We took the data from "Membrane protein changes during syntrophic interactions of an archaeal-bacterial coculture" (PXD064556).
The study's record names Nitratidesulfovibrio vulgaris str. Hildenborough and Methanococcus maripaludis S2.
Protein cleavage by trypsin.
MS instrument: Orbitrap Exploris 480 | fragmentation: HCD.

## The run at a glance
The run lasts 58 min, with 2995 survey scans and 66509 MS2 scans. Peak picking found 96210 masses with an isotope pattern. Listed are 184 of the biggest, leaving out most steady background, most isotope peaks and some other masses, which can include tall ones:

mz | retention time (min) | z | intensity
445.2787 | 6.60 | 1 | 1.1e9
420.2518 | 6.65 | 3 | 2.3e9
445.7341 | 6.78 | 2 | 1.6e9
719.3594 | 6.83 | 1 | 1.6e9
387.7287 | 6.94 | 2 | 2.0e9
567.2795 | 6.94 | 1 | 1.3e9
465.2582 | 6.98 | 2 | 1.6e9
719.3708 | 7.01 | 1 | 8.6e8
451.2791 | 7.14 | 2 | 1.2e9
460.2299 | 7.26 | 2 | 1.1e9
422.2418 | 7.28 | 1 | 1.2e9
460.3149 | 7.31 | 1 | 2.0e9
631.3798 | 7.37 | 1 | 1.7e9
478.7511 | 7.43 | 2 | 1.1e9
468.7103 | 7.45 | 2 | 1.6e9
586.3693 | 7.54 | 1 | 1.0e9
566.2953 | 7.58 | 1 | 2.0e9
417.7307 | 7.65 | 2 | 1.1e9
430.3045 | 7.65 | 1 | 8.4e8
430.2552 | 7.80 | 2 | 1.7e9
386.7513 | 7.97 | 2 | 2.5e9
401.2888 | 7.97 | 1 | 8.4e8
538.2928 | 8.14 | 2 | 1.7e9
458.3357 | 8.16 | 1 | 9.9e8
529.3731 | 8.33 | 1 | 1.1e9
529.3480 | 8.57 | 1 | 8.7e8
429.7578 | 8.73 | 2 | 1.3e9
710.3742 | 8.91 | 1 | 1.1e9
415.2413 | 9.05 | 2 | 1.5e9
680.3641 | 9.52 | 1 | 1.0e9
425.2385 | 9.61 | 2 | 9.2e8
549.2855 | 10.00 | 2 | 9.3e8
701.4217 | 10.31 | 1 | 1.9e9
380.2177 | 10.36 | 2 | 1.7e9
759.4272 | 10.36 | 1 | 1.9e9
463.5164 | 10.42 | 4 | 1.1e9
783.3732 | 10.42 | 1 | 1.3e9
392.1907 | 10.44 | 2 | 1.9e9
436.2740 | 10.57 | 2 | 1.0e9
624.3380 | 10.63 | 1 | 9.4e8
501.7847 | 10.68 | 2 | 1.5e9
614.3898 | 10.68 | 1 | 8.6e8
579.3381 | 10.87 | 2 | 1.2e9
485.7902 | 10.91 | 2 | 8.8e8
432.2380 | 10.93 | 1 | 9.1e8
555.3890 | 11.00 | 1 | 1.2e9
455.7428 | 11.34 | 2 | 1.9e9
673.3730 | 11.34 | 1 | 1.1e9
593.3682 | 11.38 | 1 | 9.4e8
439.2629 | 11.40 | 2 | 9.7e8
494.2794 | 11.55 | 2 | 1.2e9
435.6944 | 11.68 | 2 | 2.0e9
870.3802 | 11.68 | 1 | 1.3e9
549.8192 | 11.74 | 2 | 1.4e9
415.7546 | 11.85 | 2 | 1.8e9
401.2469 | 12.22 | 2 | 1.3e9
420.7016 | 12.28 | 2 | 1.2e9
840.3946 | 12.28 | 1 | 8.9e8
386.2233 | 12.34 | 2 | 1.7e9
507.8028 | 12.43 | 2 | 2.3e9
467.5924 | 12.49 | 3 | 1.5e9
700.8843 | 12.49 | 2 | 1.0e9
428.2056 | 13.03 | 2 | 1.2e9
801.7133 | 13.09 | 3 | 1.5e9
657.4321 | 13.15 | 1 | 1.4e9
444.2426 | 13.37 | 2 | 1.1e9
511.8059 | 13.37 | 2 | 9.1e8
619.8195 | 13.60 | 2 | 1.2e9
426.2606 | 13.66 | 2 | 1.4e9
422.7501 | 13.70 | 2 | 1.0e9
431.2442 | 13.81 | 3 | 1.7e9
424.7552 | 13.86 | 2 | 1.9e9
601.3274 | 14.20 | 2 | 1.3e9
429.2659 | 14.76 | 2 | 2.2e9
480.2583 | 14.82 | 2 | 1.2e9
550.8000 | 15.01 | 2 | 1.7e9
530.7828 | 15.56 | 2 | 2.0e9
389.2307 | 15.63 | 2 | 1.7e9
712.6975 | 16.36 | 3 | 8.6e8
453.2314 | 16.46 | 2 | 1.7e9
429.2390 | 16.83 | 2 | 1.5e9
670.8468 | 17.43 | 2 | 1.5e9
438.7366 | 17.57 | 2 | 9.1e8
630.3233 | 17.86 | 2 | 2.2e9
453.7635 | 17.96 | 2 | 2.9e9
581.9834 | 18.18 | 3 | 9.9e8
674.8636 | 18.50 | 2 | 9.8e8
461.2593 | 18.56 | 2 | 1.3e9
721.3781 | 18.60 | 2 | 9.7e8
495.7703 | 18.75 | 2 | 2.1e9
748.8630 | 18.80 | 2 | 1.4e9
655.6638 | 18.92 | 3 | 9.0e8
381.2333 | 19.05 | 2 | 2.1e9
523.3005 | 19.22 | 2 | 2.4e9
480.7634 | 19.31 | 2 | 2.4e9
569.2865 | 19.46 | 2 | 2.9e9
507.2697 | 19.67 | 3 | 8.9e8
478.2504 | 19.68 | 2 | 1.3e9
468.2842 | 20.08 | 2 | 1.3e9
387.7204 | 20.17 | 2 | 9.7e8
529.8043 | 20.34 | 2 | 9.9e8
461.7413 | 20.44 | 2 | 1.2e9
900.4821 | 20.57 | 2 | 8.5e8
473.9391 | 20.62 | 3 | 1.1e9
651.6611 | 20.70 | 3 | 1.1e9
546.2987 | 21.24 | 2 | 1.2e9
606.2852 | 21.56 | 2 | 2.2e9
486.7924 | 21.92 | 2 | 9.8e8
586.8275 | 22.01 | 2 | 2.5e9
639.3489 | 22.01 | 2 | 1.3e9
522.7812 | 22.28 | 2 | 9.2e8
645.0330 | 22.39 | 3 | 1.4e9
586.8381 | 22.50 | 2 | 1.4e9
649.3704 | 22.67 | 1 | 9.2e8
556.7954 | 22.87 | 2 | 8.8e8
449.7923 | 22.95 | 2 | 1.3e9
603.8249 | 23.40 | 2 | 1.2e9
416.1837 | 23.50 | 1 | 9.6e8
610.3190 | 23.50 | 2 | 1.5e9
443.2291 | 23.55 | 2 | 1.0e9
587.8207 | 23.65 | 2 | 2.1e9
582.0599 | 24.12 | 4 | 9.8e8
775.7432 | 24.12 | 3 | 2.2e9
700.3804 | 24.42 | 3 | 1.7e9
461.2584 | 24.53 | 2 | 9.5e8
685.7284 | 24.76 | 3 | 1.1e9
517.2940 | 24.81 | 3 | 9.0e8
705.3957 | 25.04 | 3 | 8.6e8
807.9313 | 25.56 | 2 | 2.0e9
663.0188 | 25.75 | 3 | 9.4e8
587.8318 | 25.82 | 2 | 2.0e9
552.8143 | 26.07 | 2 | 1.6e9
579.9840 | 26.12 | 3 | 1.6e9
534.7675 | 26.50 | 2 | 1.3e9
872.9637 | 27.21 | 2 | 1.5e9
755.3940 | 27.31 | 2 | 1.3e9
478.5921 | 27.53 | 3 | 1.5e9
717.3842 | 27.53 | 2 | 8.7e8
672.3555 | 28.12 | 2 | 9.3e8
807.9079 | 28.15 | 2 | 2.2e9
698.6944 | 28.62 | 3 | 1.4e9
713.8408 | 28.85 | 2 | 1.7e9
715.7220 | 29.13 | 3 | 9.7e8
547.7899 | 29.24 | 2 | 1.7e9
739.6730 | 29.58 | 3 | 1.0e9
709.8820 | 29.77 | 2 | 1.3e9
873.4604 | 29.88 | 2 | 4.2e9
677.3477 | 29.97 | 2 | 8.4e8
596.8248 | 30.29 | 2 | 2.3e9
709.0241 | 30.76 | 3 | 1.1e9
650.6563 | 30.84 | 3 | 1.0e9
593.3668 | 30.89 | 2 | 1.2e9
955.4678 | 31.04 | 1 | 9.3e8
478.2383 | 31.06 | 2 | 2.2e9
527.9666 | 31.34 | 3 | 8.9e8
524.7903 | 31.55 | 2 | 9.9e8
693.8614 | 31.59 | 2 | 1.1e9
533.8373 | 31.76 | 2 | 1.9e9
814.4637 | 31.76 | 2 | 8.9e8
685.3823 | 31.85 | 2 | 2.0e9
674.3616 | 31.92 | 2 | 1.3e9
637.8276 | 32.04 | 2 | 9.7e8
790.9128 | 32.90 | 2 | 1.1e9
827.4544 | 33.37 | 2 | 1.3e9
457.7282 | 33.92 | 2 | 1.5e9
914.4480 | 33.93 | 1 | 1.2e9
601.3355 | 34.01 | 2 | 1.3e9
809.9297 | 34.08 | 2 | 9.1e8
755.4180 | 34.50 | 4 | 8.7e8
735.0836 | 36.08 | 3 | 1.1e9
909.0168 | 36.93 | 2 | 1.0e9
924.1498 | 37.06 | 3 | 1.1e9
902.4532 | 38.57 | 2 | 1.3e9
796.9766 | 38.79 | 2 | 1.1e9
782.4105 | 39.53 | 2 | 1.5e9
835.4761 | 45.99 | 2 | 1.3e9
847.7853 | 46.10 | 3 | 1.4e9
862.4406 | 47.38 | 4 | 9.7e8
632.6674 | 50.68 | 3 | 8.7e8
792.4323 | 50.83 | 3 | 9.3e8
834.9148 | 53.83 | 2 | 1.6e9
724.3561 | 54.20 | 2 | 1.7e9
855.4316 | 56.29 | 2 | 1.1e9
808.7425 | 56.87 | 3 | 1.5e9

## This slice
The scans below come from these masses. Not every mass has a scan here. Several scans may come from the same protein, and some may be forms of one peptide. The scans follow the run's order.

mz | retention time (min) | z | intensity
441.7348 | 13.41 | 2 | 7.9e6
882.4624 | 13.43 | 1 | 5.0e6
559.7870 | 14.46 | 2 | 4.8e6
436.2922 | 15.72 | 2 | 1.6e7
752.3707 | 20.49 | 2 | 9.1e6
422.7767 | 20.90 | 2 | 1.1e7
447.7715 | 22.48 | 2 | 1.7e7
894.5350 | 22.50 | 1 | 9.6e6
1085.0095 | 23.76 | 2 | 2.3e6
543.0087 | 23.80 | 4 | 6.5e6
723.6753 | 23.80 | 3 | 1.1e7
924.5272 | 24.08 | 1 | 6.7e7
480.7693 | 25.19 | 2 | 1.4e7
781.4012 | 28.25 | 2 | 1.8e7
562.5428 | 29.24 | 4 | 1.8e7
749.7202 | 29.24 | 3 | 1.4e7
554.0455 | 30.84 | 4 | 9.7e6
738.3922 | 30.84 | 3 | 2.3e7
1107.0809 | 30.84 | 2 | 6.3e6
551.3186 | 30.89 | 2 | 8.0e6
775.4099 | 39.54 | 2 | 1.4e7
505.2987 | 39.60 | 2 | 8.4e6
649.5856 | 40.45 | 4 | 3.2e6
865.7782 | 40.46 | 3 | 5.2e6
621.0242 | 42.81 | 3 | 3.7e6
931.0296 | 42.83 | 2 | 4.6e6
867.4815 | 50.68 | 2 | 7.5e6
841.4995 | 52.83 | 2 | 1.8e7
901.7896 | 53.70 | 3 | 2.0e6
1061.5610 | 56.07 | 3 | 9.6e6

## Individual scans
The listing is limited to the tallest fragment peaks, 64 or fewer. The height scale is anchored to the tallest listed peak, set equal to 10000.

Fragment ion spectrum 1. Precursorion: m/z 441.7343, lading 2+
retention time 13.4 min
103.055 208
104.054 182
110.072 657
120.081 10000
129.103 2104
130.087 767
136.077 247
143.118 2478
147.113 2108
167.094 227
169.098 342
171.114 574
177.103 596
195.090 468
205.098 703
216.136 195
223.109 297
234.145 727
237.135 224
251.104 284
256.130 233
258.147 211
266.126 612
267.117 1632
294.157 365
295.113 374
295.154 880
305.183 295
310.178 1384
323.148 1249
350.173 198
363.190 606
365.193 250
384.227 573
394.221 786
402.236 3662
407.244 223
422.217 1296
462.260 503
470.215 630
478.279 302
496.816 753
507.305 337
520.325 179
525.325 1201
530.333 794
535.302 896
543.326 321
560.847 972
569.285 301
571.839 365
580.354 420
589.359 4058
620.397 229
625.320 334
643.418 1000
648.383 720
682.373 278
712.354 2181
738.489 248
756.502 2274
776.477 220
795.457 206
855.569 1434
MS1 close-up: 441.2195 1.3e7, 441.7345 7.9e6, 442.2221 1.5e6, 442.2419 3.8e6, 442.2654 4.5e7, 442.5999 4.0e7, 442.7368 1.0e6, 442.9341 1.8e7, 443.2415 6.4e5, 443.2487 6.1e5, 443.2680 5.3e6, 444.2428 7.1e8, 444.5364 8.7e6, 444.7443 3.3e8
Fragment assignments: y1 147.113 | y3 363.190 | y4 462.260 | y5 625.320 | y6 712.354 | b2 171.114 | b3 258.147 | y1-H2O 129.103 | y1-NH3 130.087 | a2 143.118 | imm(Y) 136.077
ID: GISYVSEK
Reliability: 95%
Protein: Hydroxylamine reductase (hcp, Q6LZA9, Methanococcus maripaludis)
Another precursor seems to contribute: FGAGHVLLKPASK (3+, m/z 442.26): b2 205.098 | y2 234.145 | y3 305.183 | y4 402.236 | b5 470.215 | y5 530.333 | b6 569.285 | y6 643.418 | b7 682.373 | y7 756.502 | b8 795.457 | y8 855.569

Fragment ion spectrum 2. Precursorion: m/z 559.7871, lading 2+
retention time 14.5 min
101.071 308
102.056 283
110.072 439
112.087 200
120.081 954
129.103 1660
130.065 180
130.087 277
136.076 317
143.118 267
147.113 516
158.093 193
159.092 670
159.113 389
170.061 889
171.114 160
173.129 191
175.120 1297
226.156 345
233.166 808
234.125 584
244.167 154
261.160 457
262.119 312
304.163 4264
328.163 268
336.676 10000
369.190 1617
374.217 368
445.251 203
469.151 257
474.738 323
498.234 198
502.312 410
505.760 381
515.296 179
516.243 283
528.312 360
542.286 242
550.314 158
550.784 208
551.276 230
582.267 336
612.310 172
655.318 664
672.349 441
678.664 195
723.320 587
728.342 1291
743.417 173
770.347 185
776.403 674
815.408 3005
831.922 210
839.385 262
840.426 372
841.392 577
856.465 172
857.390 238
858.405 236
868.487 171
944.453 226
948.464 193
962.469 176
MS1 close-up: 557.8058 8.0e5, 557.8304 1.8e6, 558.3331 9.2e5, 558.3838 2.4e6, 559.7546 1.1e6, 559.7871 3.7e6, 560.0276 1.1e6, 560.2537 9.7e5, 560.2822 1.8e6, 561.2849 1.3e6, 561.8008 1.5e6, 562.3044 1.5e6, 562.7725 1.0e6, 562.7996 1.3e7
Fragment assignments: y1 175.120 | y2 304.163 | y5 672.349 | y5^2 336.676 | y7 858.405 | b2 261.160 | b7 815.408 | b8 944.453 | y1-NH3 158.093 | y5-NH3 655.318 | y5-NH3^2 328.163 | y6-NH3 770.347 | y7-NH3 841.392 | a2 233.166 | p-H2O^2 550.784 | p-NH3^2 551.276 | internal DPR 369.190 | internal PRDE 498.234 | imm(E) 102.056 | imm(R-NH3) 112.087 | imm(F) 120.081
ID: FLADPRDER
Reliability: 95%
Protein: succinate dehydrogenase (frdB, Q726C8, Nitratidesulfovibrio vulgaris)

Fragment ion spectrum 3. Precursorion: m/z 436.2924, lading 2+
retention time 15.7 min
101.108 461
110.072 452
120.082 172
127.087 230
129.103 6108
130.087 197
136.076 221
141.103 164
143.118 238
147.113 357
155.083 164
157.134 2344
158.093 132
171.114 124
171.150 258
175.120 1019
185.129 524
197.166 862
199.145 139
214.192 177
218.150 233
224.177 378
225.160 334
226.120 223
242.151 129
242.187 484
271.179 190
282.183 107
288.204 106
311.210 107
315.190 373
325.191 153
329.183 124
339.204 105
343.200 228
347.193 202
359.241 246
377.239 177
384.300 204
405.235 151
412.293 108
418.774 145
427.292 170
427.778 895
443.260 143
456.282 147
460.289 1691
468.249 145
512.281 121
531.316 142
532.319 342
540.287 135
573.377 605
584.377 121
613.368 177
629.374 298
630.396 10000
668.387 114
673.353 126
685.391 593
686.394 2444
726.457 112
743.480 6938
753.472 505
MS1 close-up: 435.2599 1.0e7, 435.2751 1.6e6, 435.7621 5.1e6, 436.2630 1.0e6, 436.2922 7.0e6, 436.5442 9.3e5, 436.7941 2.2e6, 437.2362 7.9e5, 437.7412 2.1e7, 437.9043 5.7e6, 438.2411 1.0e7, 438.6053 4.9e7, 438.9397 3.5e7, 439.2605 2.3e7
Fragment assignments: y1 175.120 | y2 288.204 | y3 359.241 | y4 460.289 | y5 573.377 | y6 630.396 | y7 743.480 | b2 242.187 | b4 412.293 | b6 584.377 | y1-NH3 158.093 | y2-NH3 271.179 | y4-NH3 443.260 | y6-NH3 613.368 | y7-NH3 726.457 | b2-H2O 224.177 | b2-NH3 225.160 | b3-NH3 282.183 | a1 101.108 | a2 214.192 | a4 384.300 | p-NH3^2 427.778 | internal LG-CO 143.118 | internal LG 171.114 | internal GITA 343.200
ID: KLGITAIR
Reliability: 99%
Protein: succinate dehydrogenase (frdB, Q726C8, Nitratidesulfovibrio vulgaris)
Another precursor seems to contribute: AIGPALEAK (2+, m/z 435.26): y1 147.113 | b2 185.129 | y2 218.150 | b3 242.151 | b4 339.204 | y3 347.193 | y5 531.316 | y7 685.391

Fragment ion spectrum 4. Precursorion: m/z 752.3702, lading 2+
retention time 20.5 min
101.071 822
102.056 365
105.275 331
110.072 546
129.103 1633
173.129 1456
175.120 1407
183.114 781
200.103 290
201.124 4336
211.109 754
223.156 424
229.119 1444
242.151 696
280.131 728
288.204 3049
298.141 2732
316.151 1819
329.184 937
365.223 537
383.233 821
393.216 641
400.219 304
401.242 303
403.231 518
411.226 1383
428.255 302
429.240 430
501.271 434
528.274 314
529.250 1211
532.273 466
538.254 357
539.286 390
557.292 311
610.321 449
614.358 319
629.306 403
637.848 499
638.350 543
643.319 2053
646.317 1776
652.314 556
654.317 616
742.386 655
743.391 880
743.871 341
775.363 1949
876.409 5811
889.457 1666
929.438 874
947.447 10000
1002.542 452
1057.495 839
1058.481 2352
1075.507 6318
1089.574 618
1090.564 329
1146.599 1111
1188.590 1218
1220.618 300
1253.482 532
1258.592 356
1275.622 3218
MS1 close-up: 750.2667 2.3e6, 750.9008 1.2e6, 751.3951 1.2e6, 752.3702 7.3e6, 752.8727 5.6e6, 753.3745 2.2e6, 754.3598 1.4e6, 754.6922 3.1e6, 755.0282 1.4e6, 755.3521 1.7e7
Fragment assignments: y1 175.120 | y2 288.204 | y3 403.231 | y4 532.273 | y5 646.317 | y6 775.363 | y7 876.409 | y8 947.447 | y9 1075.507 | y9^2 538.254 | y10 1188.590 | y11 1275.622 | b2 229.119 | b3 316.151 | b4 429.240 | b5 557.292 | y8-H2O 929.438 | y9-H2O 1057.495 | y9-NH3 1058.481 | y9-H2O^2 529.250 | y11-NH3 1258.592 | y11-H2O^2 629.306 | b2-H2O 211.109 | b3-H2O 298.141 | b4-H2O 411.226 | b5-H2O 539.286 | b6-H2O 610.321 | a1 102.056 | a2 201.124 | a4 401.242 | internal QA 200.103 | internal LQ 242.151 | internal SLQ 329.184 | internal SLQA 400.219 | internal VSLQ 428.255 | imm(Q) 101.071
ID: EVSLQATENEDIR
Reliability: 99%
Protein: Hydroxylamine reductase (hcp, Q6LZA9, Methanococcus maripaludis)
Another precursor seems to contribute: LDKGSIFVPAQGDR (2+, m/z 751.90): b5 501.271 | y6 643.319 | y7 742.386 | y8 889.457 | y9 1002.542 | y10 1089.574 | y11 1146.599

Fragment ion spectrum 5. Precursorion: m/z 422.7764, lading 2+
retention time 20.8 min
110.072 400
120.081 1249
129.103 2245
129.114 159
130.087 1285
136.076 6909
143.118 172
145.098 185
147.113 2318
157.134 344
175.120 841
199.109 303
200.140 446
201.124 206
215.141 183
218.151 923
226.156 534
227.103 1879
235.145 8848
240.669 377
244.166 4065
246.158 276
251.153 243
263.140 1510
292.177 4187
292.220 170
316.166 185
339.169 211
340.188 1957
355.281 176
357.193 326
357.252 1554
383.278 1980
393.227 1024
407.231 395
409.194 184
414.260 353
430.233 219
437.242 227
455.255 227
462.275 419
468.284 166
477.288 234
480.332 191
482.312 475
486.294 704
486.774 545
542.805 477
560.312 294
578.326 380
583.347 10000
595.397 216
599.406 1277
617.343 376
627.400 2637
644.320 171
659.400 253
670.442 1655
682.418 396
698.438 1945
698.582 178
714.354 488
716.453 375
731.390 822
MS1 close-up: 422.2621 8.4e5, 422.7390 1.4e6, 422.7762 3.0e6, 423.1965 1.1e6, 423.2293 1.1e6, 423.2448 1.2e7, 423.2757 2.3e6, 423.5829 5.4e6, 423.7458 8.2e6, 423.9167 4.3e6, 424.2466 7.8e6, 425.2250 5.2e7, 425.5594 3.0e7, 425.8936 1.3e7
Fragment assignments: y1 147.113 | y2 218.151 | y4 462.275 | b3 383.278 | b4 480.332 | b4^2 240.669 | b5 627.400 | b6 698.438 | y1-H2O 129.103 | y1-NH3 130.087 | y2-H2O 200.140 | y2-NH3 201.124 | a1 129.114 | a3 355.281 | a5 599.406 | a6 670.442 | p-NH3^2 414.260 | imm(F) 120.081
ID: RLLPFAK
Reliability: 98%
Protein: succinate dehydrogenase (frdB, Q726C8, Nitratidesulfovibrio vulgaris)
Another precursor seems to contribute: YVPELPK (2+, m/z 423.24): y2 244.166 | b2 263.140 | y3 357.252 | y4 486.294 | y5 583.347 | y6 682.418

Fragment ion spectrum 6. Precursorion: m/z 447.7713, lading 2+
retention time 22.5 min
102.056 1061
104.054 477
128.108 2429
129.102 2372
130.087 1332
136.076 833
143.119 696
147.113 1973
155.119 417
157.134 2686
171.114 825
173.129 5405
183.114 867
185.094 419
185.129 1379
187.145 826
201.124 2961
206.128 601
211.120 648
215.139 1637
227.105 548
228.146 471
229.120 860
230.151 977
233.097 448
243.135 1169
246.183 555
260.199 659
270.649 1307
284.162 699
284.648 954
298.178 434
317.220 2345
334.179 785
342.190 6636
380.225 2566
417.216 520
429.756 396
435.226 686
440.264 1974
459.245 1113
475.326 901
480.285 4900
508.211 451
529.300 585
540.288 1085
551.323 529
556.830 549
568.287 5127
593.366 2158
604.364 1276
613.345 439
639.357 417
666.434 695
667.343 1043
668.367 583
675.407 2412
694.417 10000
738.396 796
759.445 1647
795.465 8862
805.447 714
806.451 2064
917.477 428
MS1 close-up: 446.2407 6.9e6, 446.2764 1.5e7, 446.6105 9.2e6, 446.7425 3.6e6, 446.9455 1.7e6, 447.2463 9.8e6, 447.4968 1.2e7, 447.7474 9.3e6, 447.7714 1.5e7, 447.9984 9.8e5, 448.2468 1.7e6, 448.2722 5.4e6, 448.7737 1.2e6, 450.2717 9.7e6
Fragment assignments: y1 147.113 | y2 260.199 | y3 317.220 | y4 480.285 | y5 593.366 | y6 694.417 | y7 795.465 | b2 201.124 | y1-H2O 129.102 | y1-NH3 130.087 | b2-H2O 183.114 | b3-H2O 284.162 | a2 173.129 | internal GL-CO 143.119 | internal GL 171.114 | internal TL-CO 187.145 | internal TL 215.139 | internal LYG 334.179 | internal TLYG 435.226 | imm(Y) 136.076
ID: VTTLYGLK
Reliability: 99%
Protein: Hydroxylamine reductase (hcp, Q6LZA9, Methanococcus maripaludis)
Another precursor seems to contribute: ARNPEVALEMAETKVK (4+, m/z 447.25): b2 228.146 | y2 246.183 | b3 342.190 | y4 475.326 | b5 568.287 | y6 675.407 | b7 738.396 | y7 806.451

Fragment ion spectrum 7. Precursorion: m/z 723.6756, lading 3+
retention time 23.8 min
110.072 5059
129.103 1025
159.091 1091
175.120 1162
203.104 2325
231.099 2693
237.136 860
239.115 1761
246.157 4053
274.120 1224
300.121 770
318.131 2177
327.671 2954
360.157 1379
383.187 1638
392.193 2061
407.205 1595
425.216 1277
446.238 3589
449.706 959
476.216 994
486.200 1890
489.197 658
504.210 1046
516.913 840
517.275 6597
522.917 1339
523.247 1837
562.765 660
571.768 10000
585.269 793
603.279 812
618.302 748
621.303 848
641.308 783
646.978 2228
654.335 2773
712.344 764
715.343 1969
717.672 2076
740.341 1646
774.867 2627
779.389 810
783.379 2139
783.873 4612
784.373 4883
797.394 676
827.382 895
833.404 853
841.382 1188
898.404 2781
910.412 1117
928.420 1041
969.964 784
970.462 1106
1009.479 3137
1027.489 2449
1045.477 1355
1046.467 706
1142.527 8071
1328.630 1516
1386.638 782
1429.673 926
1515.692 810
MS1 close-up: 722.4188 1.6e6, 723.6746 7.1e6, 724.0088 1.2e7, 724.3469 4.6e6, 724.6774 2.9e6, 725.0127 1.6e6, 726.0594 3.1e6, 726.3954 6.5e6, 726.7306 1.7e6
Fragment assignments: y1 175.120 | y2 246.157 | y4 446.238 | y5 517.275 | y6 654.335 | y6^2 327.671 | y7 783.379 | y7^2 392.193 | y8 898.404 | y8^2 449.706 | y9 1045.477 | y10 1142.527 | y10^2 571.768 | y11^2 621.303 | y12 1328.630 | y13 1429.673 | y13^2 715.343 | y14^2 783.873 | y15^2 833.404 | y17^2 969.964 | y17^3 646.978 | b2 231.099 | b3 318.131 | b4 504.210 | b5 603.279 | b6 740.341 | b7 841.382 | b8 928.420 | b9 1027.489 | b12 1386.638 | b13 1515.692 | y7-H2O^2 383.187 | y14-H2O^2 774.867 | b3-H2O 300.121 | b4-H2O 486.200 | b5-H2O 585.269 | b8-H2O 910.412 | b9-H2O 1009.479 | a2 203.104 | a4 476.216 | a6 712.344 | p-H2O^3 717.672 | internal VH 237.136 | internal HT 239.115 | internal SW 274.120 | internal PFD 360.157 | internal VHTS 425.216 | internal PFDE 489.197 | imm(H) 110.072 | imm(W) 159.091 | y14^2 isotope 784.373 | y17^2 isotope 970.462
ID: TESWVHTSVPFDEHAAEAR
Reliability: 99%
Protein: succinate dehydrogenase (frdB, Q726C8, Nitratidesulfovibrio vulgaris)

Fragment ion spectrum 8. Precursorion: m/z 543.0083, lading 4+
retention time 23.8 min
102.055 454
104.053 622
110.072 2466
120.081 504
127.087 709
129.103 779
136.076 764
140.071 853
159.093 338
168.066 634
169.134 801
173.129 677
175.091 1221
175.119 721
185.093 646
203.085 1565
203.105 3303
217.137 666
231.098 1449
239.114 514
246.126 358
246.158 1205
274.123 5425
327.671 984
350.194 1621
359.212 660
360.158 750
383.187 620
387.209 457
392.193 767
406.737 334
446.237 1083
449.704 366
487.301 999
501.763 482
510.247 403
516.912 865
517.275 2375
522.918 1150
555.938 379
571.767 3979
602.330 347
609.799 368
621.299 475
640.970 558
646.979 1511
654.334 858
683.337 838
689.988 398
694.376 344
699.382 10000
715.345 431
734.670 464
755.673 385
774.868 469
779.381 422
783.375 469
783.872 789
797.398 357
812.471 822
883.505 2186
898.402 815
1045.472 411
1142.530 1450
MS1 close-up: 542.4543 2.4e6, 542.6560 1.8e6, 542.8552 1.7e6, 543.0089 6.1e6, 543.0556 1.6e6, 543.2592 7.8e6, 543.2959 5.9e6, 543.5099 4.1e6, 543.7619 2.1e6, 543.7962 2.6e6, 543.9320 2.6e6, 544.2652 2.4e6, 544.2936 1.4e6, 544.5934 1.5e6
Same neutral mass as scan 7, at another charge and at about the same time. The peaks in common include that scan's y8^2, y9, y10, y10^2, y11^2, y13^2, y14^2 and y17^3.
Fragment assignments: y1 175.119 | y2 246.158 | y4 446.237 | y5 517.275 | y6 654.334 | y6^2 327.671 | y7 783.375 | y7^2 392.193 | y8 898.402 | y8^2 449.704 | y9 1045.472 | y10 1142.530 | y10^2 571.767 | y11^2 621.299 | y13^2 715.345 | y14^2 783.872 | y14^3 522.918 | y15^3 555.938 | y17^3 646.979 | y18^3 689.988 | b2 231.098 | y7-H2O^2 383.187 | y14-H2O^2 774.868 | a2 203.105 | internal HT 239.114 | internal PFD 360.158 | internal SWVH 510.247 | imm(E) 102.055 | imm(H) 110.072 | imm(F) 120.081 | imm(W) 159.093
ID: TESWVHTSVPFDEHAAEAR
Reliability: 99%
Protein: succinate dehydrogenase (frdB, Q726C8, Nitratidesulfovibrio vulgaris)
Another precursor seems to contribute: AMALPDAAAVR (2+, m/z 543.29): b2 203.085 | b3 274.123 | b4 387.209 | y5 487.301 | y6 602.330 | y7 699.382 | y8 812.471 | y9 883.505

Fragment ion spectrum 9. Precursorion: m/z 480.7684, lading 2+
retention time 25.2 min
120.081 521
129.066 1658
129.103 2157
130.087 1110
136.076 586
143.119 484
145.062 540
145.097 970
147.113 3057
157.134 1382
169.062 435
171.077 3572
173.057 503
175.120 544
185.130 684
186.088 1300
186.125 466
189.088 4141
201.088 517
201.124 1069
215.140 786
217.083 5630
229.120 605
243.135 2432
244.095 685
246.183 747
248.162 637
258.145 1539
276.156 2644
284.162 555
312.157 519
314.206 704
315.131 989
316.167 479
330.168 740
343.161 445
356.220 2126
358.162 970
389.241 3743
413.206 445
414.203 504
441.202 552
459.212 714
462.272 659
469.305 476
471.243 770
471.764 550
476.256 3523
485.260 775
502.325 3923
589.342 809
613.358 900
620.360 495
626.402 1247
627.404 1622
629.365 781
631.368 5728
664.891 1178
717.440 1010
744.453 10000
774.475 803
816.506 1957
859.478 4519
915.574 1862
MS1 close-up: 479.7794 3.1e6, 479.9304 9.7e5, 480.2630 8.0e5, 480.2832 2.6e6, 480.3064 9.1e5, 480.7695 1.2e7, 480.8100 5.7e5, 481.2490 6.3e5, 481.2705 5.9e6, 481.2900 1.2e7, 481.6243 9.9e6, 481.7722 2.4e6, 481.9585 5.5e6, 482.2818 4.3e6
Fragment assignments: y1 147.113 | y2 276.156 | y3 389.241 | y4 502.325 | y5 631.368 | y6 744.453 | y7 859.478 | b2 217.083 | b3 330.168 | b4 459.212 | y1-H2O 129.103 | y1-NH3 130.087 | y2-H2O 258.145 | y5-H2O 613.358 | b3-H2O 312.157 | b4-H2O 441.202 | a2 189.088 | p-H2O^2 471.764 | internal DL-CO 201.124 | internal LE-CO 215.140 | internal DL 229.120 | internal LE 243.135 | internal LEI 356.220 | internal DLE 358.162 | internal LEIL 469.305 | internal DLEI 471.243 | internal EILE 485.260
ID: TDLEILEK
Reliability: 50%
Alternative assignments: TDLELLEK [50%]
Protein: Hydroxylamine reductase (hcp, Q6LZA9, Methanococcus maripaludis)
Another precursor seems to contribute: LAENVVVKIPMTK (3+, m/z 481.29): b2 185.130 | y2 248.162 | y4 476.256 | y5 589.342 | y6 717.440 | y7 816.506 | y8 915.574

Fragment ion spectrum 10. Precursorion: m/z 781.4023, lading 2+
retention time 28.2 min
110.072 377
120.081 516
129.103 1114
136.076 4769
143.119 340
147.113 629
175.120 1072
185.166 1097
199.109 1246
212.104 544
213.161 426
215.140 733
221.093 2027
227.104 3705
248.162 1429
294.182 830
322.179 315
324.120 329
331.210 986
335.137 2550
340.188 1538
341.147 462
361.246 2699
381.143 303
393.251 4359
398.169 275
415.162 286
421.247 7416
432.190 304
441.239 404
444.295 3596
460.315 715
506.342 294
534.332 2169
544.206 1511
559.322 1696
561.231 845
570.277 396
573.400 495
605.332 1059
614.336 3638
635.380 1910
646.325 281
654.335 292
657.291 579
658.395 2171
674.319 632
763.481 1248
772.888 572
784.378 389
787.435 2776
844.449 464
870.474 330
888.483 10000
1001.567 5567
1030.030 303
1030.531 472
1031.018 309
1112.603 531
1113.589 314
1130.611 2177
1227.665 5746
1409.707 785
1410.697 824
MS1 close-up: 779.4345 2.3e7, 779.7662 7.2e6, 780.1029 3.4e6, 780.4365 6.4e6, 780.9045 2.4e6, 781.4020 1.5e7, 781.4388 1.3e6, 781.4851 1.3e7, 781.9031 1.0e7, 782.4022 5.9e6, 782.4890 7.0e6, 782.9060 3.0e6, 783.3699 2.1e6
Fragment assignments: y1 175.120 | y3 331.210 | y4 444.295 | y5 559.322 | y6 658.395 | y7 787.435 | y8 888.483 | y9 1001.567 | y10 1130.611 | y11 1227.665 | y11^2 614.336 | b2 221.093 | b3 335.137 | b4 432.190 | b5 561.231 | b6 674.319 | y8-H2O 870.474 | y10-H2O 1112.603 | y10-NH3 1113.589 | y11-H2O^2 605.332 | b4-NH3 415.162 | b5-NH3 544.206 | b6-NH3 657.291 | a6 646.325 | p-NH3^2 772.888 | internal PE-CO 199.109 | internal NP 212.104 | internal IT 215.140 | internal PE 227.104 | internal PEI-H2O 322.179 | internal PEI 340.188 | internal NPE 341.147 | internal GNPE 398.169 | internal PEIT 441.239 | internal PEITE 570.277 | imm(Y) 136.076
ID: YGNPEITEVDIGVR
Reliability: 99%
Protein: Hydroxylamine reductase (hcp, Q6LZA9, Methanococcus maripaludis)

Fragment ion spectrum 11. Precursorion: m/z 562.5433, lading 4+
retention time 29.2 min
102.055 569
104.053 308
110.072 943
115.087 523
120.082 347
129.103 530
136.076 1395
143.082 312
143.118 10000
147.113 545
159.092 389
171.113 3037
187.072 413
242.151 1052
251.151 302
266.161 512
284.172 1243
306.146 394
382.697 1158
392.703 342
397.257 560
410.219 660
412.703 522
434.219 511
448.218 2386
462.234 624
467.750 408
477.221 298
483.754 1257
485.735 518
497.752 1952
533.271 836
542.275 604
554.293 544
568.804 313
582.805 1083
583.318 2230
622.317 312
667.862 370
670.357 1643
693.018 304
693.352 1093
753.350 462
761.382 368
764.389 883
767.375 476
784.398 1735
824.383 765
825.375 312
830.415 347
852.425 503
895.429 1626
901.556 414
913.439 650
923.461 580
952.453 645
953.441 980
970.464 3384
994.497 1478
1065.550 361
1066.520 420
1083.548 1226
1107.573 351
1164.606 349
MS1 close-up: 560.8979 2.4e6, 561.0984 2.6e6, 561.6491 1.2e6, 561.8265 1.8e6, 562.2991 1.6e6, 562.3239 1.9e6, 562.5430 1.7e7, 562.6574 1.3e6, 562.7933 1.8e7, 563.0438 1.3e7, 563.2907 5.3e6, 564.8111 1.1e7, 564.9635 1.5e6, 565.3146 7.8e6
Fragment assignments: y1 147.113 | y2 284.172 | y3 397.257 | y5 583.318 | y6 670.357 | y7 784.398 | y7^2 392.703 | y8 913.439 | y9 970.464 | y9^2 485.735 | y10 1083.548 | y10^2 542.275 | y13^3 462.234 | y14^2 761.382 | y19^3 693.018 | b2 171.113 | b3 242.151 | b9^2 467.750 | b10^2 533.271 | b11 1164.606 | b11^2 582.805 | b13^2 667.862 | y1-H2O 129.103 | y2-H2O 266.161 | y7-NH3 767.375 | y8-H2O 895.429 | y8-H2O^2 448.218 | y9-H2O 952.453 | y9-NH3 953.441 | y9-NH3^2 477.221 | y10-NH3 1066.520 | y18-H2O^2 994.497 | b17-H2O^2 852.425 | a2 143.118 | internal AA-CO 115.087 | internal AA 143.082 | internal GE 187.072 | internal LH 251.151 | internal AAY 306.146 | imm(E) 102.055 | imm(M) 104.053 | imm(H) 110.072 | imm(Y) 136.076
ID: GIAAYLHHAMVLGENSGEIHK
Reliability: 99%
Protein: Hydroxylamine reductase (hcp, Q6LZA9, Methanococcus maripaludis)

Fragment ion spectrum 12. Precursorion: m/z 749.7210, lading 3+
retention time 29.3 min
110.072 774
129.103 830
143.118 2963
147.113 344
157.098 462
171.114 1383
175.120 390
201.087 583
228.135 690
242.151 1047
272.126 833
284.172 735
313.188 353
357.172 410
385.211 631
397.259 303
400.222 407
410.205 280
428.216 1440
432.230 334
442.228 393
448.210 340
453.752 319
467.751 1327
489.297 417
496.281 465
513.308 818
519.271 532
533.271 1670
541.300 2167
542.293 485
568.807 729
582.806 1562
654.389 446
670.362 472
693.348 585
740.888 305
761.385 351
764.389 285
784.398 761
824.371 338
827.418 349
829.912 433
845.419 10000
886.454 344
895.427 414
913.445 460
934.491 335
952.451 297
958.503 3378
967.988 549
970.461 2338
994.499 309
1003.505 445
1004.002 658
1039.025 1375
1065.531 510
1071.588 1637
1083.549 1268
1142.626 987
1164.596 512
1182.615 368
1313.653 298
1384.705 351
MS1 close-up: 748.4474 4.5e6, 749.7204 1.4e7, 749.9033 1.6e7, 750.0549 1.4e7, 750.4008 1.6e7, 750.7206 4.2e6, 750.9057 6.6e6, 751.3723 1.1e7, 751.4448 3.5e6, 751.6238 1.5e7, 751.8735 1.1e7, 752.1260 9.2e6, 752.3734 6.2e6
Same neutral mass as scan 11, in a different charge state and at about the same time. Recurring here: scan 11's y2, y3, y6, y7, y8, y9, y10 and y14^2.
Fragment assignments: y1 147.113 | y2 284.172 | y3 397.259 | y6 670.362 | y7 784.398 | y8 913.445 | y9 970.461 | y10 1083.549 | y11 1182.615 | y12 1313.653 | y13 1384.705 | y14^2 761.385 | y15^2 829.912 | y16^2 886.454 | y17^2 967.988 | y18^2 1003.505 | y19^2 1039.025 | b2 171.114 | b3 242.151 | b4 313.188 | b8^2 432.230 | b9 934.491 | b9^2 467.751 | b10 1065.531 | b10^2 533.271 | b11 1164.596 | b11^2 582.806 | y1-H2O 129.103 | y8-H2O 895.427 | y9-H2O 952.451 | y18-H2O^2 994.499 | a2 143.118 | imm(H) 110.072 | y18^2 isotope 1004.002
ID: GIAAYLHHAMVLGENSGEIHK
Reliability: 99%
Protein: Hydroxylamine reductase (hcp, Q6LZA9, Methanococcus maripaludis)
Another precursor seems to contribute: GVAEAIIPGQETWK (2+, m/z 749.90): b2 157.098 | b3 228.135 | b5 428.216 | b6 541.300 | b7 654.389 | y7 845.419 | y8 958.503 | y9 1071.588 | y10 1142.626

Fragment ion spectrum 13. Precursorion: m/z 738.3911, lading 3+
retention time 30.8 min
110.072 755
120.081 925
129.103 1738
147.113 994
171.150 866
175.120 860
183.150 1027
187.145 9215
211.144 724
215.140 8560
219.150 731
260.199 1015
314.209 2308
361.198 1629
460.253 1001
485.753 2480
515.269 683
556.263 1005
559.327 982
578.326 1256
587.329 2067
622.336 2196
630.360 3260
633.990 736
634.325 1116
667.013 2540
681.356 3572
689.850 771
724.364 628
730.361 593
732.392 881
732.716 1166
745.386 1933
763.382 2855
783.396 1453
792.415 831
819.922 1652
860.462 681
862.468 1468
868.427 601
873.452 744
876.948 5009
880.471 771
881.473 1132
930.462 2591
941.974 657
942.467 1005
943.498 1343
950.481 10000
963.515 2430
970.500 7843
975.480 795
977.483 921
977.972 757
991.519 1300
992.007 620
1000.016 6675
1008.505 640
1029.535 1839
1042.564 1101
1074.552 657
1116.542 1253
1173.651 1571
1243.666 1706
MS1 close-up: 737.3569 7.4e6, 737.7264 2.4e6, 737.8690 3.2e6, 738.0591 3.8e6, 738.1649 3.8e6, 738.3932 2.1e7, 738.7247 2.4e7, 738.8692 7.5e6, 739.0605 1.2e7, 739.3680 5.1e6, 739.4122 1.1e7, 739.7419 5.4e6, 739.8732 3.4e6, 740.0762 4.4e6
Fragment assignments: y1 175.120 | y4 460.253 | y5 559.327 | y6 630.360 | y7 745.386 | y8 873.452 | y9 970.500 | y9^2 485.753 | y12^2 689.850 | y13^2 763.382 | y14^2 819.922 | y15^2 876.948 | y16^2 950.481 | y16^3 633.990 | y17^2 1000.016 | y17^3 667.013 | b2 215.140 | b3 314.209 | b10 1243.666 | b10^2 622.336 | y15-NH3^2 868.427 | y16-NH3^2 941.974 | b13-H2O^2 783.396 | a2 187.145 | p-H2O^3 732.392 | p-NH3^3 732.716 | internal FRHD 556.263 | imm(H) 110.072 | imm(F) 120.081 | y16^3 isotope 634.325 | y16-NH3^2 isotope 942.467
ID: TLVFNIFRHDPQDAVSTPR
Reliability: 99%
Protein: succinate dehydrogenase (frdB, Q726C8, Nitratidesulfovibrio vulgaris)

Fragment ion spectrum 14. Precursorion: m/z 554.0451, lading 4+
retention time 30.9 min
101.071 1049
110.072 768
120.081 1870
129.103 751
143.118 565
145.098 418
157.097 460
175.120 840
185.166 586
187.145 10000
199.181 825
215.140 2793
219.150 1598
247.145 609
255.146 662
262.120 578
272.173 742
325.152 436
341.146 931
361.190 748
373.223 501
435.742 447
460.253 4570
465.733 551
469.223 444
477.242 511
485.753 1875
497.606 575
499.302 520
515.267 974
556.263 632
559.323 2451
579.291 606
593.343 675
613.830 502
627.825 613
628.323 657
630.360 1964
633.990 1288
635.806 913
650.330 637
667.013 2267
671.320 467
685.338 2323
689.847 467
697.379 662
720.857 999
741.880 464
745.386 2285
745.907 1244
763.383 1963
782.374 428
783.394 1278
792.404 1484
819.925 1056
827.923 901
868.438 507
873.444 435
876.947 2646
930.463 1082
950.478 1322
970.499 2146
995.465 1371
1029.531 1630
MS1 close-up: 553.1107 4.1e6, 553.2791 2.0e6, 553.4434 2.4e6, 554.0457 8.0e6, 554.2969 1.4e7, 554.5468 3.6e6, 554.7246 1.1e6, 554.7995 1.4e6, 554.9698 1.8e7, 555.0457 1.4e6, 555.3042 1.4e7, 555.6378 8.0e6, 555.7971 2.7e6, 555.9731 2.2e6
Same neutral mass as scan 13, in a different charge state and at about the same time. Shared peaks include that scan's y9^2, y12^2, y13^2, y14^2, y15^2, y16^2, y16^3 and y17^3.
Fragment assignments: y1 175.120 | y2 272.173 | y3 373.223 | y4 460.253 | y5 559.323 | y6 630.360 | y7 745.386 | y8 873.444 | y9 970.499 | y9^2 485.753 | y12^2 689.847 | y13^2 763.383 | y14^2 819.925 | y15^2 876.947 | y16^2 950.478 | y16^3 633.990 | y17^3 667.013 | b2 215.140 | b13^2 792.404 | b14^2 827.923 | y2-NH3 255.146 | y9-NH3^2 477.242 | b13-H2O^2 783.394 | a2 187.145 | internal VF-CO 219.150 | internal VF 247.145 | internal FN 262.120 | internal DPQ 341.146 | internal VFN 361.190 | internal FRHD 556.263 | imm(Q) 101.071 | imm(H) 110.072 | imm(F) 120.081
ID: TLVFNIFRHDPQDAVSTPR
Reliability: 99%
Protein: succinate dehydrogenase (frdB, Q726C8, Nitratidesulfovibrio vulgaris)

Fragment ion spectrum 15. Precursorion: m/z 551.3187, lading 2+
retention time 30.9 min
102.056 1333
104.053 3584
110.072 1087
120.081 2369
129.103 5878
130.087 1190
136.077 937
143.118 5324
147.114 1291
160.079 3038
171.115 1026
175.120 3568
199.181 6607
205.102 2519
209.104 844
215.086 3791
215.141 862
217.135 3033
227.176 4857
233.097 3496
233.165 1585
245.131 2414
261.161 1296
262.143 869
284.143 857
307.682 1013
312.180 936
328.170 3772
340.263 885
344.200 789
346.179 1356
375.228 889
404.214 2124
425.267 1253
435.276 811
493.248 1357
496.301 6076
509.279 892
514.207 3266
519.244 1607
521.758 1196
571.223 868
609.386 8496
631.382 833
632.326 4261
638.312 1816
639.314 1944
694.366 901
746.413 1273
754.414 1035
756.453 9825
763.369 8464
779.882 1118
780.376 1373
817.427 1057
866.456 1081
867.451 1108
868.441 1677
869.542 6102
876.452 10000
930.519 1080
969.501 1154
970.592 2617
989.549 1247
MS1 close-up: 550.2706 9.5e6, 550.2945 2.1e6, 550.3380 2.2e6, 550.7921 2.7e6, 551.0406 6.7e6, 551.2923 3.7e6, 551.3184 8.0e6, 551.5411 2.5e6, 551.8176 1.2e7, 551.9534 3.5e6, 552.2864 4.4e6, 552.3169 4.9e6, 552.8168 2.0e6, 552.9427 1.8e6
Fragment assignments: y1 175.120 | y2 312.180 | y3 425.267 | y4 496.301 | y5 609.386 | y6 756.453 | y7 869.542 | y7^2 435.276 | y8 970.592 | b2 233.097 | b3 346.179 | b4 493.248 | b2-H2O 215.086 | b3-H2O 328.170 | a2 205.102 | imm(M) 104.053 | imm(H) 110.072 | imm(F) 120.081
ID: MTLFIALHR
Reliability: 99%
Protein: succinate dehydrogenase (frdB, Q726C8, Nitratidesulfovibrio vulgaris)

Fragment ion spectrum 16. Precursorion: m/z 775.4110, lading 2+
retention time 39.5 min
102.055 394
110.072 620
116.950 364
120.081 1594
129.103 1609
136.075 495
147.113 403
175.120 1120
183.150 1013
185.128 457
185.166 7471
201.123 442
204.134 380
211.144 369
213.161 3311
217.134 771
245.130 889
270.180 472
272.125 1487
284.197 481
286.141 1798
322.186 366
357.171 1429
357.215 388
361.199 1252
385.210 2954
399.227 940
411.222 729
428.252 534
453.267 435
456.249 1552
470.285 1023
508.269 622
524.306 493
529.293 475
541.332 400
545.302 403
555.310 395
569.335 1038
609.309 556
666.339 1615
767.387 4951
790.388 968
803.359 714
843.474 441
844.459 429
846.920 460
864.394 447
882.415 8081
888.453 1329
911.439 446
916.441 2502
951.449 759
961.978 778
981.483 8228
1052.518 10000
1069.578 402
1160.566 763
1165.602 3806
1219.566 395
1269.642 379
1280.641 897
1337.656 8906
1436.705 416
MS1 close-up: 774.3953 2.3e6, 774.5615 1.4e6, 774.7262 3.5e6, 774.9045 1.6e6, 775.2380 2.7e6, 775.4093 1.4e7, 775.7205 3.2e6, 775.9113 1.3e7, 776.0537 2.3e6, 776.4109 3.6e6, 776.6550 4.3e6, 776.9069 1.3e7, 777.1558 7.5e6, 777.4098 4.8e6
Fragment assignments: y1 175.120 | y2 322.186 | y3 508.269 | y4 609.309 | y5 666.339 | y6 767.387 | y7 882.415 | y8 981.483 | y9 1052.518 | y10 1165.602 | y11 1280.641 | y12 1337.656 | y13 1436.705 | b2 213.161 | b3 270.180 | b4 385.210 | b6 569.335 | y7-H2O 864.394 | a2 185.166 | a4 357.215 | internal LA 185.128 | internal VGD 272.125 | internal LAV 284.197 | internal GDL 286.141 | internal DLAV 399.227 | imm(F) 120.081
ID: LVGDLAVDTGTWFR
Reliability: 99%
Protein: succinate dehydrogenase (frdB, Q726C8, Nitratidesulfovibrio vulgaris)
Another precursor seems to contribute: ETERETGIPFITDVQDEFAK (3+, m/z 775.72): y1 147.113 | b7 803.359 | b8 916.441 | y8 951.449 | b10 1160.566

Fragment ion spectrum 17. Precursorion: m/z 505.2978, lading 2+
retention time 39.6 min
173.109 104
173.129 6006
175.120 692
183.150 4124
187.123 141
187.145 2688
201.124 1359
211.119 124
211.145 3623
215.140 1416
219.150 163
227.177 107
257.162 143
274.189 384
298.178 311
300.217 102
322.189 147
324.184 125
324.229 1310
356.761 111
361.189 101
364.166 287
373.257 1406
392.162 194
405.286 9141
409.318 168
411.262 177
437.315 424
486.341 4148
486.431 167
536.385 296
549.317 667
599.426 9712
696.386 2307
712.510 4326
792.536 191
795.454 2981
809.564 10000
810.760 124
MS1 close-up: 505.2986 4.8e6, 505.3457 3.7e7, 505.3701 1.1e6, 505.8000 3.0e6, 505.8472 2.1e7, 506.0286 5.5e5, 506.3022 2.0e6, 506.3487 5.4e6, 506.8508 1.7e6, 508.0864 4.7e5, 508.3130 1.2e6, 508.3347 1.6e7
Fragment assignments: y1 175.120 | y2 322.189 | y4 549.317 | y5 696.386 | y6 795.454 | b2 215.140 | a2 187.145
ID: TLVFNIFR
Reliability: 99%
Protein: succinate dehydrogenase (frdB, Q726C8, Nitratidesulfovibrio vulgaris)
Another precursor seems to contribute: SLPLLLVVR (2+, m/z 505.35): b2 201.124 | y2 274.189 | b3 298.178 | y3 373.257 | b4 411.262 | y4 486.341 | y5 599.426 | y6 712.510 | y7 809.564

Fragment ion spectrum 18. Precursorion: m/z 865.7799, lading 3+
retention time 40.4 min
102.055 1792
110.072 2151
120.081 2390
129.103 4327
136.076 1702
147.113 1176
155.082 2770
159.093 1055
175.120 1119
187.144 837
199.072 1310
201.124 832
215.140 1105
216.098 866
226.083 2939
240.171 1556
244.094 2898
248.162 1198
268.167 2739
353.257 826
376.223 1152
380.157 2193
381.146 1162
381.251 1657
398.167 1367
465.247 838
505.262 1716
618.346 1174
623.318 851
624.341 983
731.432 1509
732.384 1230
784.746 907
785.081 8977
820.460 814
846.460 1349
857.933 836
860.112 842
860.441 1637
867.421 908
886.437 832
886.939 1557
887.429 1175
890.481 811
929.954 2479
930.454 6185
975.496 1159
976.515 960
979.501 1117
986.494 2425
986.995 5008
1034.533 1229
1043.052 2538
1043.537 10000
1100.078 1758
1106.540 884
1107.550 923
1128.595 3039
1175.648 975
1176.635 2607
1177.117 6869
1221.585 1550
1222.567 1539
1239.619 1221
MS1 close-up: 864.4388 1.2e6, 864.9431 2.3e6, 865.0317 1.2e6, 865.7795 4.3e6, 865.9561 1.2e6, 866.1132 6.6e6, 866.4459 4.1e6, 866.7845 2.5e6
Fragment assignments: y1 147.113 | y2 248.162 | y3 376.223 | y4 505.262 | y5 618.346 | y6 731.432 | y7 846.460 | y8 975.496 | y9 1106.540 | y10 1221.585 | y14^2 857.933 | y15^2 886.437 | y16^2 929.954 | y17^2 986.494 | y21^3 784.746 | b2 244.094 | b4 398.167 | b6 624.341 | y1-H2O 129.103 | y18-NH3^2 1034.533 | b2-H2O 226.083 | b4-H2O 380.157 | b4-NH3 381.146 | a1 102.055 | a2 216.098 | p-NH3^3 860.112 | internal PGI 268.167 | internal PGIL 381.251 | imm(H) 110.072 | p-NH3^3 isotope 860.441 | y15^2 isotope 886.939 | y17^2 isotope 986.995 | y9 isotope 1107.550
ID: ENPGILISGHDLKDMEDLLEQTK
Reliability: 99%
Protein: Hydroxylamine reductase (hcp, Q6LZA9, Methanococcus maripaludis)

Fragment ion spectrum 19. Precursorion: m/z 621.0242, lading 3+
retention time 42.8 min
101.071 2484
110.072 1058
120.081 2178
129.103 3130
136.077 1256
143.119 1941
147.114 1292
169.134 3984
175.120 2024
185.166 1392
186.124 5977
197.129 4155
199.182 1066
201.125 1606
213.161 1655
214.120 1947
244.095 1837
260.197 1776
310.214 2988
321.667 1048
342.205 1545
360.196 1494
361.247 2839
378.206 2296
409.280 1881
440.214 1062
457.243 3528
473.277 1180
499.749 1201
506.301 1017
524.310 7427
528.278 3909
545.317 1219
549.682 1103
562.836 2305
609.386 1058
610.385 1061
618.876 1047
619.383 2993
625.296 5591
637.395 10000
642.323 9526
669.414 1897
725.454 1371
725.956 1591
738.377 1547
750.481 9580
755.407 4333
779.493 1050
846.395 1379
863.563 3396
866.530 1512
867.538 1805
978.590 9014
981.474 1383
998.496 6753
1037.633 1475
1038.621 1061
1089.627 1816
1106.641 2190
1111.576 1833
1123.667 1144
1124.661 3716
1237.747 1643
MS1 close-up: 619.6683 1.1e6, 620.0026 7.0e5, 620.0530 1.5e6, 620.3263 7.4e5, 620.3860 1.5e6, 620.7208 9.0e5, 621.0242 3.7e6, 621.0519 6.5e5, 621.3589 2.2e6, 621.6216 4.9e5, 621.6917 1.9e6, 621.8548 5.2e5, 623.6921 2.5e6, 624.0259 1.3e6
Fragment assignments: y1 147.114 | y2 260.197 | y3 361.247 | y4 524.310 | y5 637.395 | y6 750.481 | y7 863.563 | y8 978.590 | y9 1106.641 | b4 457.243 | b5 528.278 | b6 642.323 | b6^2 321.667 | b7 755.407 | b7^2 378.206 | b9 998.496 | b9^2 499.749 | b10 1111.576 | y1-H2O 129.103 | y4-H2O 506.301 | y5-H2O 619.383 | y9-NH3 1089.627 | y9-NH3^2 545.317 | b4-NH3 440.214 | b6-NH3 625.296 | b7-NH3 738.377 | b9-NH3 981.474 | internal NV-CO 186.124 | internal NV 214.120 | internal QD 244.095 | internal DLL 342.205 | imm(Q) 101.071 | imm(Y) 136.077
ID: KDNVANLQDLLIYTLK
Reliability: 99%
Protein: Hydroxylamine reductase (hcp, Q6LZA9, Methanococcus maripaludis)

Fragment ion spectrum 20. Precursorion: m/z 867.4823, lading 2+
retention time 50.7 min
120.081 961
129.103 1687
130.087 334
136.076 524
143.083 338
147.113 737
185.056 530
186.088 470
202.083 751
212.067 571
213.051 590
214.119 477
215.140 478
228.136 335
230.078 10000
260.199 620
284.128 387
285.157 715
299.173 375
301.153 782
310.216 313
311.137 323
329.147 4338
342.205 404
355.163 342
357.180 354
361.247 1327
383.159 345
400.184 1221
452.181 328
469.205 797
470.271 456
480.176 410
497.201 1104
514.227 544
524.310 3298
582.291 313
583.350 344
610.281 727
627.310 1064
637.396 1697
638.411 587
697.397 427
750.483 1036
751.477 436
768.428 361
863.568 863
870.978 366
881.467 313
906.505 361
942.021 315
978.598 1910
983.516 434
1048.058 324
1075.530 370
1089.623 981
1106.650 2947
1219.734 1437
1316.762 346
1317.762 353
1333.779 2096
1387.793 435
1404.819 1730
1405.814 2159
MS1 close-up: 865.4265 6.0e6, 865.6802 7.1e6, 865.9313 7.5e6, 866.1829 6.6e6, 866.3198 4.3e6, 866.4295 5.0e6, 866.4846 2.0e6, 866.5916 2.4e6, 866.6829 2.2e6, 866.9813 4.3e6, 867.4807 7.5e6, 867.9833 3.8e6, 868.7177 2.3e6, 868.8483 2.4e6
Fragment assignments: y1 147.113 | y2 260.199 | y3 361.247 | y4 524.310 | y5 637.396 | y6 750.483 | y7 863.568 | y8 978.598 | y9 1106.650 | y10 1219.734 | y11 1333.779 | y12 1404.819 | b2 230.078 | b3 329.147 | b4 400.184 | b5 514.227 | b6 627.310 | y1-H2O 129.103 | y1-NH3 130.087 | y9-NH3 1089.623 | y11-NH3 1316.762 | y12-NH3 1387.793 | b2-H2O 212.067 | b2-NH3 213.051 | b3-H2O 311.137 | b4-NH3 383.159 | b5-NH3 497.201 | b6-NH3 610.281 | a2 202.083 | a3 301.153 | internal AN 186.088 | internal NV 214.119 | internal TL 215.140 | internal NL 228.136 | internal NVA 285.157 | internal ANL 299.173 | internal DLL 342.205 | internal LQD 357.180 | imm(Y) 136.076 | y11-NH3 isotope 1317.762 | y12 isotope 1405.814
ID: DNVANLQDLLIYTLK as its M+1 isotope
Reliability: 90%
Protein: Hydroxylamine reductase (hcp, Q6LZA9, Methanococcus maripaludis)

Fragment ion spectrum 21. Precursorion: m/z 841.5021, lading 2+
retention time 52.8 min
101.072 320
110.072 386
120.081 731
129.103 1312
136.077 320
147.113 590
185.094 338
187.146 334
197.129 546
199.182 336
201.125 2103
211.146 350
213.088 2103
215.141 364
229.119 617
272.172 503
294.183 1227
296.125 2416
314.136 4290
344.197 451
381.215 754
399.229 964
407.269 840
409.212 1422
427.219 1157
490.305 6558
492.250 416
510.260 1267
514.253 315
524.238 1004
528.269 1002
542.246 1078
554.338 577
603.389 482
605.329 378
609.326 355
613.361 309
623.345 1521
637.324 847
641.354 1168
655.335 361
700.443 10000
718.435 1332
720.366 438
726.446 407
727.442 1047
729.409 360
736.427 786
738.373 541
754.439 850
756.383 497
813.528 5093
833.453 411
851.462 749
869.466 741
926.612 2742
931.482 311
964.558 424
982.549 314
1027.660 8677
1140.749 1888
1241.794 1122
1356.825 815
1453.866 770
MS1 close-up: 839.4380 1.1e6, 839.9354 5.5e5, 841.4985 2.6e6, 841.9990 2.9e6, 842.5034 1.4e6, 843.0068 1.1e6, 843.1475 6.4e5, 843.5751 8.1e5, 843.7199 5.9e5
Fragment assignments: y1 147.113 | y2 294.183 | y4 490.305 | y5 603.389 | y6 700.443 | y7 813.528 | y7^2 407.269 | y8 926.612 | y9 1027.660 | y10 1140.749 | y11 1241.794 | y12 1356.825 | y13 1453.866 | y13^2 727.442 | b2 229.119 | b5 542.246 | b6 655.335 | b7 756.383 | b8 869.466 | b9 982.549 | y1-H2O 129.103 | y13-H2O^2 718.435 | b5-H2O 524.238 | b6-H2O 637.324 | b7-H2O 738.373 | b8-H2O 851.462 | a2 201.125 | a5 514.253 | internal PD-CO 185.094 | internal TI-CO 187.146 | internal PV 197.129 | internal LP 211.146 | internal PD 213.088 | internal TI 215.141 | internal PDT-H2O 296.125 | internal PDT 314.136 | internal PVF 344.197 | internal LPDT 427.219 | internal PDTIT 528.269 | internal PLPVF 554.338 | internal PDTITL 641.354 | imm(F) 120.081
ID: DLPDTITLLPLPVFK
Reliability: 99%
Protein: succinate dehydrogenase (frdB, Q726C8, Nitratidesulfovibrio vulgaris)

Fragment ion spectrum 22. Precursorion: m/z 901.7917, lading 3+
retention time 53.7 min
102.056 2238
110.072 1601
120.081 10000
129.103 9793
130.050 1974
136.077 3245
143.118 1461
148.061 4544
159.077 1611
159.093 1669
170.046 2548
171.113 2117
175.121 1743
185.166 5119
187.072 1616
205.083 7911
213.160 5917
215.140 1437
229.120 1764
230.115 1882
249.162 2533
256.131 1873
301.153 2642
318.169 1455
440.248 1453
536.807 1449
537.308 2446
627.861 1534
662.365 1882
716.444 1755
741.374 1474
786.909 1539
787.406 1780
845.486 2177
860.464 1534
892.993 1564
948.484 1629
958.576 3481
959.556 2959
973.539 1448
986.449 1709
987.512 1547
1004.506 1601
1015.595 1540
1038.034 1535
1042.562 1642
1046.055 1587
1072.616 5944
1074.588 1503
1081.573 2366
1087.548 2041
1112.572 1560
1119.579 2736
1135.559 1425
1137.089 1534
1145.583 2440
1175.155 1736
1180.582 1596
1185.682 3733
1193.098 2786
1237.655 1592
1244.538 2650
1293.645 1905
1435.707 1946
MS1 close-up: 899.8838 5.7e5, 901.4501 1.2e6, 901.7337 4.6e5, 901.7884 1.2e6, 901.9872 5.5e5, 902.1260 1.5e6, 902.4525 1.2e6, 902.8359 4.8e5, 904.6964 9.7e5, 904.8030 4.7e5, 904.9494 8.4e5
Fragment assignments: y1 148.061 | y2 205.083 | y3 318.169 | y8 986.449 | y10 1244.538 | b2 213.160 | b6 716.444 | b7 845.486 | b8 958.576 | b9 1015.595 | b10 1072.616 | b10^2 536.807 | b11 1185.682 | b19^2 1046.055 | b20^2 1119.579 | b21^2 1193.098 | y1-H2O 130.050 | y2-H2O 187.072 | y23-NH3^2 1293.645 | b12-H2O^2 627.861 | a2 185.166 | internal LG-CO 143.118 | internal LG 171.113 | internal ID 229.120 | imm(E) 102.056 | imm(F) 120.081 | b10^2 isotope 537.308
ID: VLIDKFELGGISSVEEDMKM(ox)FLGE as its M+1 isotope
Reliability: 90%
Protein: Hydroxylamine reductase (hcp, Q6LZA9, Methanococcus maripaludis)

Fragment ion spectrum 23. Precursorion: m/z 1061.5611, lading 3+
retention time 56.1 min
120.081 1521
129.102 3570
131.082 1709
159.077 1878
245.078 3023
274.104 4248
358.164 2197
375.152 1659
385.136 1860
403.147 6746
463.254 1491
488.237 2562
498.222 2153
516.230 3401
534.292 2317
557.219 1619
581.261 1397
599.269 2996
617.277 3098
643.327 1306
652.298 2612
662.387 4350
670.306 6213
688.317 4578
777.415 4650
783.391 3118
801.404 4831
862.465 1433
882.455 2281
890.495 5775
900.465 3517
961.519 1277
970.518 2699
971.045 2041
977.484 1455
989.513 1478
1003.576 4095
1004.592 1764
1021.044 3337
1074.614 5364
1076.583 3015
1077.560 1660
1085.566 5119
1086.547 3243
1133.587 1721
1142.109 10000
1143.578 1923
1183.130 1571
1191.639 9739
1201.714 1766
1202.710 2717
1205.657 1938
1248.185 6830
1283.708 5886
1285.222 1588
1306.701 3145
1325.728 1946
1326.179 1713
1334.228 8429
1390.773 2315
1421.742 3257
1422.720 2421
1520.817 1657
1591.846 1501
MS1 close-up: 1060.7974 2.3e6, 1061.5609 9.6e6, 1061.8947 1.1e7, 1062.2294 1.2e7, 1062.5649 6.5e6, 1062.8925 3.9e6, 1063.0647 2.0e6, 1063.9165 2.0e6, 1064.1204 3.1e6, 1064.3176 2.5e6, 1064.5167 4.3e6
Fragment assignments: y4 463.254 | y5 534.292 | y6 662.387 | y7 777.415 | y8 890.495 | y9 1003.576 | y10 1074.614 | y11 1205.657 | y12 1306.701 | y13 1421.742 | y14 1520.817 | y18^2 970.518 | y19^2 1021.044 | y20^2 1085.566 | y21^2 1142.109 | y22^2 1191.639 | y23^2 1248.185 | y24^2 1283.708 | y25^2 1334.228 | y26^2 1390.773 | b2 159.077 | b3 274.104 | b4 403.147 | b5 516.230 | b6 617.277 | b7 688.317 | b8 801.404 | b9 900.465 | b15 1591.846 | b19^2 989.513 | y1-H2O 129.102 | y18-H2O^2 961.519 | y21-NH3^2 1133.587 | y22-NH3^2 1183.130 | y25-NH3^2 1325.728 | b4-H2O 385.136 | b5-H2O 498.222 | b6-H2O 599.269 | b7-H2O 670.306 | b8-H2O 783.391 | b9-H2O 882.455 | a2 131.082 | a4 375.152 | a5 488.237 | internal DE 245.078 | internal DEL 358.164
ID: SADELTALVLETGKYAVDTMALLDKANTTK
Reliability: 99%
Protein: Hydroxylamine reductase (hcp, Q6LZA9, Methanococcus maripaludis)

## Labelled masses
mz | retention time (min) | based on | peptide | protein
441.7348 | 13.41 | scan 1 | GISYVSEK | hcp
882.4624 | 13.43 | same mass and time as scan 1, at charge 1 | GISYVSEK | hcp
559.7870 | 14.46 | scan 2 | FLADPRDER | frdB
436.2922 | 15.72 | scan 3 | KLGITAIR | frdB
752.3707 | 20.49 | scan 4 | EVSLQATENEDIR | hcp
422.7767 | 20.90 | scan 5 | RLLPFAK | frdB
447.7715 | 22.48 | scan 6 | VTTLYGLK | hcp
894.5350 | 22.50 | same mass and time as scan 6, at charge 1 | VTTLYGLK | hcp
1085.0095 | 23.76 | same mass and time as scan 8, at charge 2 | TESWVHTSVPFDEHAAEAR | frdB
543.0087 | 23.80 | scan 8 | TESWVHTSVPFDEHAAEAR | frdB
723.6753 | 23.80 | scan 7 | TESWVHTSVPFDEHAAEAR | frdB
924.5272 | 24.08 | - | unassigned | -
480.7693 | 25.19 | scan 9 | TDLEILEK (I or L uncertain) | hcp
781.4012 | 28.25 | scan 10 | YGNPEITEVDIGVR | hcp
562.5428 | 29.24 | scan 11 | GIAAYLHHAMVLGENSGEIHK | hcp
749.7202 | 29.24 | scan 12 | GIAAYLHHAMVLGENSGEIHK | hcp
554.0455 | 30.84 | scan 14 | TLVFNIFRHDPQDAVSTPR | frdB
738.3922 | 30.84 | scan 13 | TLVFNIFRHDPQDAVSTPR | frdB
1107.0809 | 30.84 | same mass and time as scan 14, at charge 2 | TLVFNIFRHDPQDAVSTPR | frdB
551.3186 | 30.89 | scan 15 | MTLFIALHR | frdB
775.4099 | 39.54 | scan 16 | LVGDLAVDTGTWFR | frdB
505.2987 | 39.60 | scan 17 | TLVFNIFR | frdB
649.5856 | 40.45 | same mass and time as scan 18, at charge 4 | ENPGILISGHDLKDMEDLLEQTK | hcp
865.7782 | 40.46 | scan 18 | ENPGILISGHDLKDMEDLLEQTK | hcp
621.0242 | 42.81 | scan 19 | KDNVANLQDLLIYTLK | hcp
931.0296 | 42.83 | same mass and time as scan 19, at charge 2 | KDNVANLQDLLIYTLK | hcp
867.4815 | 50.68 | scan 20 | DNVANLQDLLIYTLK as its M+1 isotope | hcp
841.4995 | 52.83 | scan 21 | DLPDTITLLPLPVFK | frdB
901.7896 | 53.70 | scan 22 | VLIDKFELGGISSVEEDMKM(ox)FLGE as its M+1 isotope | hcp
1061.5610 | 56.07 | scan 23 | SADELTALVLETGKYAVDTMALLDKANTTK | hcp

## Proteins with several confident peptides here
- Scans 1, 4, 6, 9, 10, 11, 12, 18, 19, 20, 22 and 23: 11 peptides of Hydroxylamine reductase (hcp, Q6LZA9, Methanococcus maripaludis). These scans cover residues 30-53, 118-125, 130-142, 146-174, 189-255 and 523-546 of its 546 residues.
- Scans 2, 3, 5, 7, 8, 13, 14, 15, 16, 17 and 21: 9 peptides of succinate dehydrogenase (frdB, Q726C8, Nitratidesulfovibrio vulgaris). These scans cover residues 4-22, 34-42, 83-111, 117-135, 181-189 and 233-247 of its 247 residues.